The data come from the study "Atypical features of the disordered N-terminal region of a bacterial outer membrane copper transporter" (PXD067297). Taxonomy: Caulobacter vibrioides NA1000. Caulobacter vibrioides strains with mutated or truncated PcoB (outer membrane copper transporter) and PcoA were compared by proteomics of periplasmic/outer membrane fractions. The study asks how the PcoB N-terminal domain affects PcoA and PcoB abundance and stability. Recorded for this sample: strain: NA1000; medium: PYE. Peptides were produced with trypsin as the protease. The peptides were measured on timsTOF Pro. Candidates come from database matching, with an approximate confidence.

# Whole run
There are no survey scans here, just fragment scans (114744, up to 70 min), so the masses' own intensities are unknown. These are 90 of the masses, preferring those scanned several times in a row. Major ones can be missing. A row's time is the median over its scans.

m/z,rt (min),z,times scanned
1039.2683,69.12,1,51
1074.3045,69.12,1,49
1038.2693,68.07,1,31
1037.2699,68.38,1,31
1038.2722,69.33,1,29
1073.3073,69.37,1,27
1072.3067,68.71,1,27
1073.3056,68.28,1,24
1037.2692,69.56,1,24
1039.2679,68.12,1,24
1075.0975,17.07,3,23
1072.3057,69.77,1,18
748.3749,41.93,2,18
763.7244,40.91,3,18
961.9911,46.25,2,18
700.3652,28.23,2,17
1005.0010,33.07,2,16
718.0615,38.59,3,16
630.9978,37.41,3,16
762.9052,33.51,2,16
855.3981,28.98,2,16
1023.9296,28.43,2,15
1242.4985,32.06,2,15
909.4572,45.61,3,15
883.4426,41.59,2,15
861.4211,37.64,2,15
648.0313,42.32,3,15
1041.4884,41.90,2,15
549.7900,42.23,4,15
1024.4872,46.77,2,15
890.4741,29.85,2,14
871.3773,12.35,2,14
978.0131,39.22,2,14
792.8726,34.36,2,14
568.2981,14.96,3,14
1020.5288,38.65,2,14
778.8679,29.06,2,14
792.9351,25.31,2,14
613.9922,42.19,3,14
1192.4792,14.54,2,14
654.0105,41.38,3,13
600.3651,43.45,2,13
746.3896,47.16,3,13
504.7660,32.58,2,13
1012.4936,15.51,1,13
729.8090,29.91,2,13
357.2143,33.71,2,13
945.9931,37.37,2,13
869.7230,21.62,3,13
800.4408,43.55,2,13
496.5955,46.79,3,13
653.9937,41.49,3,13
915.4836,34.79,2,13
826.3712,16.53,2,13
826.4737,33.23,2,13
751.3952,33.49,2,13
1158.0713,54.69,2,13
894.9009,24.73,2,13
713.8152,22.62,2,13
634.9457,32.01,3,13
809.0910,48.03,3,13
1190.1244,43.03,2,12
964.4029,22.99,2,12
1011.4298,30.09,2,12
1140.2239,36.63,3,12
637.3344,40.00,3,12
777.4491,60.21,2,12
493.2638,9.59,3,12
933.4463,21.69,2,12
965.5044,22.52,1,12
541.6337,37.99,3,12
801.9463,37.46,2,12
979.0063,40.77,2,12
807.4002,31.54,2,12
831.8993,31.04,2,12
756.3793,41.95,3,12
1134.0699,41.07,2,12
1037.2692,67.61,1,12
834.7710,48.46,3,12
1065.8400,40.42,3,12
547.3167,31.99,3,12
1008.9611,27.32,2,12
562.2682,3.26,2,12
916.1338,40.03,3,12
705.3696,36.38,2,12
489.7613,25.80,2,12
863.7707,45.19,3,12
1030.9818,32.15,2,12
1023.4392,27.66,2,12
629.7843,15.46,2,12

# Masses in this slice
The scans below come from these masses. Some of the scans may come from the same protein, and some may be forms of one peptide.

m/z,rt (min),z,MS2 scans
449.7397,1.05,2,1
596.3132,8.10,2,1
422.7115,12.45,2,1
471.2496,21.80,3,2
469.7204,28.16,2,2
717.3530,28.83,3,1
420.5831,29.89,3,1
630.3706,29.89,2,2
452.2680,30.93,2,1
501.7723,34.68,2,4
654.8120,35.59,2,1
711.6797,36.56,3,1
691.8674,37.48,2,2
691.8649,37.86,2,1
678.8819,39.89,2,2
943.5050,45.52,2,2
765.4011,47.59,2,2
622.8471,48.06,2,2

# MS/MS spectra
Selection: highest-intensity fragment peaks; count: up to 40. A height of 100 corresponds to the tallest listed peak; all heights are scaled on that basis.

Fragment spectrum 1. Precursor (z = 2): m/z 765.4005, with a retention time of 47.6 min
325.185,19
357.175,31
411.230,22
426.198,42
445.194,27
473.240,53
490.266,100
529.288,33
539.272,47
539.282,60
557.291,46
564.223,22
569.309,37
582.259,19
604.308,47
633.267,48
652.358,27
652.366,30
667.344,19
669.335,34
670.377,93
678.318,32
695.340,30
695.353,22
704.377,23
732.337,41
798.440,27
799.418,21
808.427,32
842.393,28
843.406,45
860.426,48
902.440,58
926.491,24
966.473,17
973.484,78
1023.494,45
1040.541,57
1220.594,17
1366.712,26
Fragment ions:
490.266 y4
604.308 y5 +N
860.426 y7 +QQ
357.175 b3 +EVQ
557.291 b5 +SL
670.377 b6 +I
798.440 b7 +Q
926.491 b8 +Q
1040.541 b9 +N
473.240 y4-NH3
843.406 y7-NH3
426.198 b4-H2O
539.282 b5-H2O
652.366 b6-H2O
325.185 internal PNL
Rank 1: EVQSLIQQNPNLF
Confidence: almost certain, 99%
Likely co-fragmented peptide: SIEDLAGLVPDDMR, 2+, precursor 765.88. Ions: b4 445.194, y5 633.267, y6 732.337, b8 799.418, y8 902.440

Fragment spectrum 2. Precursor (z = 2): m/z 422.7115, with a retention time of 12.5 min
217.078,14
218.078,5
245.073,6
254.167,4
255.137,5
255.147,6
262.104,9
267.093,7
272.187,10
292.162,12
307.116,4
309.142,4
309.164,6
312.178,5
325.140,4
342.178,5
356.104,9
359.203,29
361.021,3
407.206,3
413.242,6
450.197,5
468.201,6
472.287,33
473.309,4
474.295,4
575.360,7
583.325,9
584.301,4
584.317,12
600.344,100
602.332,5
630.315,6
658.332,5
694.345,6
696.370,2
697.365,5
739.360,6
Fragment ions:
359.203 y3 +SPR
472.287 y4 +L
600.344 y5 +Q
245.073 b2 +DE
255.147 y2-NH3
342.178 y3-NH3
583.325 y5-NH3
292.162 y5-NH3++
356.104 b3-NH3
468.201 b4-H2O
217.078 a2
Rank 1: DEQLSPR
Confidence: highly likely, 90%

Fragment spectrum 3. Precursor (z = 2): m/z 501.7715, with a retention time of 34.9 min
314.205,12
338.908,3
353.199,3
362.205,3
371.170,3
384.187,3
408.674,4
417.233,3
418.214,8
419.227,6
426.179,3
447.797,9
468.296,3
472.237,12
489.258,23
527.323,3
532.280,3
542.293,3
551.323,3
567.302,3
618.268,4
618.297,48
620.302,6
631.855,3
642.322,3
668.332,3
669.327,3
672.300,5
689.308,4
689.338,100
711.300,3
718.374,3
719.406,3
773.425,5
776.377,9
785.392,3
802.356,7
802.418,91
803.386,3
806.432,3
Fragment ions:
418.214 y3 +GWR
489.258 y4 +A
618.297 y5 +E
689.338 y6 +A
802.418 y7 +L
314.205 b3 +SIL
472.237 y4-NH3
672.300 y6-NH3
785.392 y7-NH3
Rank 1: SILAEAGWR
Confidence: almost certain, 99%

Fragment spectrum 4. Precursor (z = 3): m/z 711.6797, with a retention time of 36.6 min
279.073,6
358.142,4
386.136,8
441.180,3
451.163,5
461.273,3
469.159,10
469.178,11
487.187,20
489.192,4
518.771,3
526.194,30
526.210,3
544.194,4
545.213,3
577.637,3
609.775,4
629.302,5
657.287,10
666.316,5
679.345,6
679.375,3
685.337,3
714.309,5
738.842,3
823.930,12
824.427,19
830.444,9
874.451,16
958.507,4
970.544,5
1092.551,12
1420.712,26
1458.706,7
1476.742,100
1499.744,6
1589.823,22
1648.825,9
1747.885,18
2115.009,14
Fragment ions:
461.273 y4
1092.551 y10
1476.742 y14
1589.823 y15 +I
823.930 y16++ +G
1747.885 y17 +T
874.451 y17++
386.136 b3 +C(pyrocam)EL
487.187 b4 +T
657.287 b6 +GI
714.309 b7 +G
1458.706 y14-H2O
469.178 b4-H2O
526.194 b5-H2O
358.142 a3
824.427 y16++ isotope
Rank 1: C(pyrocam)ELTGIGPMVGHNVSHSNIK
Confidence: about even, 40%

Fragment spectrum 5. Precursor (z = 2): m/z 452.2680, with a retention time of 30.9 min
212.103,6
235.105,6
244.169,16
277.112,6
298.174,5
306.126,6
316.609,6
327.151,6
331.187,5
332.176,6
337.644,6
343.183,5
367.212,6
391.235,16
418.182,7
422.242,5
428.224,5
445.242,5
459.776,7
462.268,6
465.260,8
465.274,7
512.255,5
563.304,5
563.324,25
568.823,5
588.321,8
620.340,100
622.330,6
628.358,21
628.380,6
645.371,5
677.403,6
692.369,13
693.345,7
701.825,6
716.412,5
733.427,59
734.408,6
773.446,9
Fragment ions:
244.169 y2 +PK
391.235 y3 +F
563.324 y5 +AT
620.340 y6 +G
733.427 y7 +L
367.212 y7++
716.412 y7-NH3
Rank 1: AVLGATFPK
Confidence: almost certain, 99%

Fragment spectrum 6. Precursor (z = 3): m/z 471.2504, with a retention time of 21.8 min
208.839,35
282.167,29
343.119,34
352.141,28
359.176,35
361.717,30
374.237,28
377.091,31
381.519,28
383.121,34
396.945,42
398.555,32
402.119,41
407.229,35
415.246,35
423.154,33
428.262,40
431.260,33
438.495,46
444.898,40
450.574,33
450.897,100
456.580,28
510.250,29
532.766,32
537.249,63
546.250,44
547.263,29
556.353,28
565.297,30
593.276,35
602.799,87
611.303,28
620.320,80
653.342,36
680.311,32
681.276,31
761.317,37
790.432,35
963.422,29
Fragment ions: no ion series assigned
Rank 1: none found

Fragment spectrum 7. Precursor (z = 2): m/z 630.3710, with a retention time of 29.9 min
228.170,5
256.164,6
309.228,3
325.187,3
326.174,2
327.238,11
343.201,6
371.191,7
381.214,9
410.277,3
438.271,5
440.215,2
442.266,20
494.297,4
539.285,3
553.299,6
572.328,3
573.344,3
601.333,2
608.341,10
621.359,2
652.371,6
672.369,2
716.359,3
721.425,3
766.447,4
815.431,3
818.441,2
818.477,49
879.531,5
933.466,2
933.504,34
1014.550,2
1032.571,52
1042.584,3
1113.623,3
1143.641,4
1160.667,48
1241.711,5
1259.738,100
Fragment ions:
381.214 y3 +YAK
494.297 y4 +I
608.341 y5 +N
721.425 y6 +I
818.477 y7 +P
933.504 y8 +D
1032.571 y9 +V
1160.667 y10 +K
228.170 b2 +VK
327.238 b3 +V
442.266 b4 +D
766.447 b7 +PIN
879.531 b8 +I
1042.584 b9 +Y
1113.623 b10 +A
1143.641 y10-NH3
572.328 y10-NH3++
309.228 b3-H2O
1259.738 prec
325.187 internal PIN
343.201 internal KVD
438.271 internal PINI
440.215 internal DPIN
601.333 internal PINIY
672.369 internal PINIYA
Rank 1: VKVDPINIYAK
Confidence: almost certain, 99%

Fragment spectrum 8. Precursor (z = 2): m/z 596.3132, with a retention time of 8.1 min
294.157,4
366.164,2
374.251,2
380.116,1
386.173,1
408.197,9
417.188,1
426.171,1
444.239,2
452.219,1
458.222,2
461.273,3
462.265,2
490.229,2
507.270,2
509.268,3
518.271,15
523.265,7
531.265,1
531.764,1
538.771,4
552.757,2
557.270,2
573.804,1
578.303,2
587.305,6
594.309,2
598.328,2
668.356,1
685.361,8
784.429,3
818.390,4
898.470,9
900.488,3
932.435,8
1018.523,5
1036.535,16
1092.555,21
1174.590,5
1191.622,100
Fragment ions:
461.273 y4
598.328 y5 +H
685.361 y6 +S
784.429 y7 +V
898.470 y8 +N
518.271 y9++ +H
1092.555 y10 +G
294.157 b3 +VGH
408.197 b4 +N
507.270 b5 +V
594.309 b6 +S
818.390 b8 +HS
932.435 b9 +N
523.265 b10++ +I
444.239 y4-NH3
1018.523 y9-NH3
509.268 y9-H2O++
587.305 prec-H2O++
1191.622 prec
426.171 internal SHSN
Rank 1: VGHNVSHSNIK
Confidence: almost certain, 99%

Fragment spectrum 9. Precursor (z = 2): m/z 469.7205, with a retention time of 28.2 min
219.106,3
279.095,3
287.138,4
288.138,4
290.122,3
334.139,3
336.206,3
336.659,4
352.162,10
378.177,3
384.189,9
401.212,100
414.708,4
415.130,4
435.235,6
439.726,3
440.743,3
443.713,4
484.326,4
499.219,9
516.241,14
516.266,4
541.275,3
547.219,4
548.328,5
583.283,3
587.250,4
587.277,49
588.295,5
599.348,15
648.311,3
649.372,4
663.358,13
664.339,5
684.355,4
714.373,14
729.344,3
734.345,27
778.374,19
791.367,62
Fragment ions:
401.212 y3 +PER
516.241 y4 +D
587.277 y5 +A
734.345 y6 +F
791.367 y7 +G
352.162 b3 +FGF
384.189 y3-NH3
499.219 y4-NH3
334.139 internal FAD
Rank 1: FGFADPER
Confidence: almost certain, 99%

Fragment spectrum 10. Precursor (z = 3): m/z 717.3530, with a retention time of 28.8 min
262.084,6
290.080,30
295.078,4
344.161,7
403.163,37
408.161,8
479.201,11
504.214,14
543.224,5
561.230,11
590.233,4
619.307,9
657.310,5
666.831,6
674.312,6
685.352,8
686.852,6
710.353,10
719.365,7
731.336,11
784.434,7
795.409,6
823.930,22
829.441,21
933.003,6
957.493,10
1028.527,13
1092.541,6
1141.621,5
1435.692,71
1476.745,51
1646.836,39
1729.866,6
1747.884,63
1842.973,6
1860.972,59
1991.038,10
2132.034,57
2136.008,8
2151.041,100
Relative to scan 8, the neutral mass is about 958.43 Da heavier. Shared peaks include scan 8's y6, y7 and y10.
Fragment ions:
685.352 y6
784.434 y7 +V
1092.541 y10 +GHN
710.353 y13++ +PMV
1476.745 y14 +G
795.409 y15++ +I
1646.836 y16 +G
823.930 y16++
1747.884 y17 +T
1860.972 y18 +L
290.080 b2 +C(cam)E
403.163 b3 +L
504.214 b4 +T
561.230 b5 +G
674.312 b6 +I
731.336 b7 +G
1729.866 y17-H2O
1842.973 y18-H2O
543.224 b5-H2O
262.084 a2
Rank 1: C(cam)ELTGIGPMVGHNVSHSNIK
Confidence: highly likely, 90%
Likely co-fragmented peptide: M(ox)M(ox)IAQPLEVTDR, 2+, precursor 718.35. Ions: b2 295.078, b3 408.161, y7 829.441, y8 957.493, y9 1028.527, y10 1141.621

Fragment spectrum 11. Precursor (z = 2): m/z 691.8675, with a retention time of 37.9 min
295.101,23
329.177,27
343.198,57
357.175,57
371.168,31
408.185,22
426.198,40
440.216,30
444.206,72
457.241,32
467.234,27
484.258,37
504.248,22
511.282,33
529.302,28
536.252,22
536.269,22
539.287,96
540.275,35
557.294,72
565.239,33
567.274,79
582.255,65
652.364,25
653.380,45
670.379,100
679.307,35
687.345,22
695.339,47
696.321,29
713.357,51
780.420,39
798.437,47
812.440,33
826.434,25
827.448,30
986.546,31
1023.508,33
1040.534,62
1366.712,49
Compared with scan 1, this peptide measures about 147.07 Da lighter. Recurring here: that scan's b3, b5, b6, b7 and b9. Moved by the same mass: that scan's y4 to 343.198 (y3 here), y5 to 457.241 (y4 here), y7 to 713.357 (y6 here).
Fragment ions:
343.198 y3 +PNL
457.241 y4 +N
713.357 y6 +QQ
826.434 y7 +I
357.175 b3 +EVQ
444.206 b4 +S
557.294 b5 +L
670.379 b6 +I
798.437 b7 +Q
1040.534 b9 +QN
440.216 y4-NH3
696.321 y6-NH3
426.198 b4-H2O
539.287 b5-H2O
540.275 b5-NH3
652.364 b6-H2O
780.420 b7-H2O
1023.508 b9-NH3
329.177 a3
529.302 a5
371.168 internal QQN
Rank 1: EVQSLIQQNPNL
Confidence: almost certain, 99%

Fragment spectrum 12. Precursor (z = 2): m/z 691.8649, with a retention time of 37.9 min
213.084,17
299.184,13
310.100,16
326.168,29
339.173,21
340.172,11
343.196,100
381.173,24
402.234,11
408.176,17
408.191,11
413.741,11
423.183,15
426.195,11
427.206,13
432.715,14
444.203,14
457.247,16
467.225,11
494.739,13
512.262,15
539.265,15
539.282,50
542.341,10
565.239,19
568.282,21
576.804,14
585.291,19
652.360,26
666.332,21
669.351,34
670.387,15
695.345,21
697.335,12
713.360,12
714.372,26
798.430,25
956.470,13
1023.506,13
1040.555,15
The same precursor as scan 11 and at about the same time. Shared peaks include scan 11's b4, b6, b7, b9, y3, y4 and y6.
Fragment ions:
343.196 y3 +PNL
457.247 y4 +N
585.291 y5 +Q
713.360 y6 +Q
444.203 b4
670.387 b6 +LI
798.430 b7 +Q
1040.555 b9 +QN
326.168 y3-NH3
568.282 y5-NH3
339.173 b3-H2O
426.195 b4-H2O
539.282 b5-H2O
652.360 b6-H2O
1023.506 b9-NH3
Rank 1: EVQSLIQQNPNL
Confidence: highly likely, 85%

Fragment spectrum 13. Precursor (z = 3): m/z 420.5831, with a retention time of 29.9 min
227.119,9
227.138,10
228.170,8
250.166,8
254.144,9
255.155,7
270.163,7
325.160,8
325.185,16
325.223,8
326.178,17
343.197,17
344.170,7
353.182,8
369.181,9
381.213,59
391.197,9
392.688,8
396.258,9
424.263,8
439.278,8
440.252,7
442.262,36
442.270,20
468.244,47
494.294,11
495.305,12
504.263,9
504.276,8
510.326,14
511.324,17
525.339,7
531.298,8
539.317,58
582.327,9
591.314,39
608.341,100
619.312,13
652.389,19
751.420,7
The same neutral mass as scan 7, at another charge and at about the same time. Recurring here: that scan's b2, b4, y3, y4 and y5.
Fragment ions:
381.213 y3 +YAK
494.294 y4 +I
608.341 y5 +N
228.170 b2 +VK
442.270 b4 +VD
539.317 b5 +P
270.163 b5++
591.314 y5-NH3
511.324 a5
325.185 internal PIN
343.197 internal KVD
391.197 internal NIY
440.252 internal KVDP
Rank 1: VKVDPINIYAK
Confidence: almost certain, 98%

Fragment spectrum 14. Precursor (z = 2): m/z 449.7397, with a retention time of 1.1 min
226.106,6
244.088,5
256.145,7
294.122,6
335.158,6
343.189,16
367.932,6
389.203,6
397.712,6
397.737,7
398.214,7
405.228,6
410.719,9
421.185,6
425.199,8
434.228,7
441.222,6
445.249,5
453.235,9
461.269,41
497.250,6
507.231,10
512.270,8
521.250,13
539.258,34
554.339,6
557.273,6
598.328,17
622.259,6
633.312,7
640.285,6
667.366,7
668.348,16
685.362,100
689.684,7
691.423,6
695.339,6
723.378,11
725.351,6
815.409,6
Relative to scan 8, this peptide measures about 293.15 Da lighter. The peaks in common include that scan's y4, y5 and y6.
Fragment ions:
461.269 y4
598.328 y5 +H
685.362 y6 +S
343.189 y6++
668.348 y6-NH3
421.185 b4-NH3
507.231 b5-H2O
622.259 b6-NH3
441.222 prec-NH3++
Rank 1: NVSHSNIK
Confidence: more likely than not, 65%

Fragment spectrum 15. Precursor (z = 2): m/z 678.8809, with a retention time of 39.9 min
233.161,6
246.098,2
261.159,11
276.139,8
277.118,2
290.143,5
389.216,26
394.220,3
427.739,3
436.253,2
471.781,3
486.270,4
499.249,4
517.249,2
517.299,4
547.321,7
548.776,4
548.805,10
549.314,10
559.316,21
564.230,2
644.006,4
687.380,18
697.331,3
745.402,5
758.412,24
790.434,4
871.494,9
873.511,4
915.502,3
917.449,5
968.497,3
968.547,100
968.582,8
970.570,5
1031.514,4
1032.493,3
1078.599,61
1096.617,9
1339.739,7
Fragment ions:
290.143 y2 +DR
559.316 y5 +AVV
687.380 y6 +Q
758.412 y7 +A
871.494 y8 +I
436.253 y8++
1096.617 y10 +QP
548.805 y10++
261.159 b2 +LF
389.216 b3 +Q
486.270 b4 +P
968.547 b9
427.739 y8-NH3++
1078.599 y10-H2O
233.161 a2
Rank 1: LFQPIAQAVVDR
Confidence: almost certain, 99%

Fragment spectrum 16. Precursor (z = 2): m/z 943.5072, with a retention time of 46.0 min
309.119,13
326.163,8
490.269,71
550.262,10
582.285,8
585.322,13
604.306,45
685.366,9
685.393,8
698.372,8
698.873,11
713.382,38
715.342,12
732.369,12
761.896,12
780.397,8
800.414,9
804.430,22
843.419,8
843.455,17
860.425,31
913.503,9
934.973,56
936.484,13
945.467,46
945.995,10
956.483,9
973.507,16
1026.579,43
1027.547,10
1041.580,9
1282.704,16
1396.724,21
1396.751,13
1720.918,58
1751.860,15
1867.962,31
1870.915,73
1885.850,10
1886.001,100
Compared with scan 1, the neutral mass is about 356.21 Da heavier. Recurring here: that scan's y4, y5 and y7. Shifted by that mass: scan 1's b3 to 713.382 (b6 here), b5 to 913.503 (b8 here), b6 to 1026.579 (b9 here), b8 to 1282.704 (b11 here), b9 to 1396.751 (b12 here).
Fragment ions:
490.269 y4
604.306 y5 +N
732.369 y6 +Q
860.425 y7 +Q
973.507 y8 +I
585.322 b5
713.382 b6 +Q
800.414 b7 +S
913.503 b8 +L
1026.579 b9 +I
1282.704 b11 +QQ
1396.751 b12 +N
698.873 b12++
804.430 b14++ +PN
1720.918 b15 +L
715.342 y6-NH3
956.483 y8-NH3
934.973 prec-NH3++
1886.001 prec
Rank 1: LDKEVQSLIQQNPNLF
Confidence: almost certain, 99%

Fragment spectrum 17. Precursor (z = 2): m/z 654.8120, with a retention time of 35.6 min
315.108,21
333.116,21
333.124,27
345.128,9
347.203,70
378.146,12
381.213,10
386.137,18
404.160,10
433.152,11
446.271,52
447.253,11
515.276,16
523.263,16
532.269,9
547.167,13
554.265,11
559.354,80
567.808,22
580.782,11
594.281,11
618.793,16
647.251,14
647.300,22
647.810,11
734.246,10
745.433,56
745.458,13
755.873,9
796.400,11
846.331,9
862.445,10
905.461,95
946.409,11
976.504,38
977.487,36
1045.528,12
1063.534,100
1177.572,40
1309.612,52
Fragment ions:
347.203 y3 +TAR
446.271 y4 +V
559.354 y5 +L
745.433 y6 +W
905.461 y7 +C(cam)
976.504 y8 +A
1063.534 y9 +S
532.269 y9++
1177.572 y10 +N
333.124 b3 +MNS
404.160 b4 +A
1045.528 y9-H2O
523.263 y9-H2O++
580.782 y10-NH3++
315.108 b3-H2O
547.167 b5-NH3
846.331 b7-NH3
433.152 internal NSAC(cam)
Rank 1: MNSAC(cam)WLVTAR
Confidence: almost certain, 99%

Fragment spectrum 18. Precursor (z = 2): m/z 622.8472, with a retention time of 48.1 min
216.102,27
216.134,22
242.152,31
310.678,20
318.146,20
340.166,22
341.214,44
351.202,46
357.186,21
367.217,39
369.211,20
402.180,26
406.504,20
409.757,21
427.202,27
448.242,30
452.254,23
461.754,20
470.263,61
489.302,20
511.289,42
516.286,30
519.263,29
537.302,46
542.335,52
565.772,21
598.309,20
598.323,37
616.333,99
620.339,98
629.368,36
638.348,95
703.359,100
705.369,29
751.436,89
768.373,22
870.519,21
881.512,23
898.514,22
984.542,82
Fragment ions:
448.242 y4
616.333 y6 +PA
703.359 y7 +S
984.542 y10 +PAL
542.335 b5
629.368 b6 +S
898.514 b9 +PAT
216.102 y2-H2O
598.323 y6-H2O
511.289 internal PATLQ
537.302 internal PALSPA
Rank 1: FLPALSPATLQS
Confidence: highly likely, 90%

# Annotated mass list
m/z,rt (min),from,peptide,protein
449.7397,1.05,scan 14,NVSHSNIK (uncertain),"rpmB, if the peptide is right"
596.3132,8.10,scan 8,VGHNVSHSNIK,rpmB
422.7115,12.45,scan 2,DEQLSPR,rpmB
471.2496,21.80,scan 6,unknown,-
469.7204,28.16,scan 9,FGFADPER,Methyltransferase (A0A0H3CDJ7)
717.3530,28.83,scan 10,C(cam)ELTGIGPMVGHNVSHSNIK,rpmB
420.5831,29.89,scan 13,VKVDPINIYAK,YnbE-like lipoprotein (A0A0H3CDP7)
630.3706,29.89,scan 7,VKVDPINIYAK,YnbE-like lipoprotein (A0A0H3CDP7)
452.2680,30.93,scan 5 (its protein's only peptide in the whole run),AVLGATFPK,Uncharacterized protein (A0A0H3CB42) (rests on one peptide)
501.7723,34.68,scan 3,SILAEAGWR,Methyltransferase (A0A0H3CDJ7)
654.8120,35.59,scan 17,MNSAC(cam)WLVTAR,Methyltransferase (A0A0H3CDJ7)
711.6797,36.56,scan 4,C(pyrocam)ELTGIGPMVGHNVSHSNIK (only a guess),"rpmB, if the peptide is right"
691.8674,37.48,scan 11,EVQSLIQQNPNL,YnbE-like lipoprotein (A0A0H3CDP7)
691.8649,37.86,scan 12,EVQSLIQQNPNL,YnbE-like lipoprotein (A0A0H3CDP7)
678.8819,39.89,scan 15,LFQPIAQAVVDR,Methyltransferase (A0A0H3CDJ7)
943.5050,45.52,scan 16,LDKEVQSLIQQNPNLF,YnbE-like lipoprotein (A0A0H3CDP7)
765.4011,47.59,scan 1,EVQSLIQQNPNLF,YnbE-like lipoprotein (A0A0H3CDP7)
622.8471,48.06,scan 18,FLPALSPATLQS,rpmB

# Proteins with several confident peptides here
- Scans 1, 7, 11, 12, 13 and 16: 4 peptides of YnbE-like lipoprotein (CCNA_03666, A0A0H3CDP7). These scans cover residues 27-37 and 46-61 of its 61 residues.
- Scans 2, 8, 10 and 18: 4 peptides of Large ribosomal subunit protein bL28 (rpmB, B8H0R5). These scans cover residues 5-24, 29-40 and 74-80 of its 99 residues. Scans 4 and 14 may belong here too.
- Scans 3, 9, 15 and 17: 4 peptides of Methyltransferase (CCNA_03610, A0A0H3CDJ7). These scans cover residues 29-40, 185-192, 195-203 and 265-275 of its 276 residues.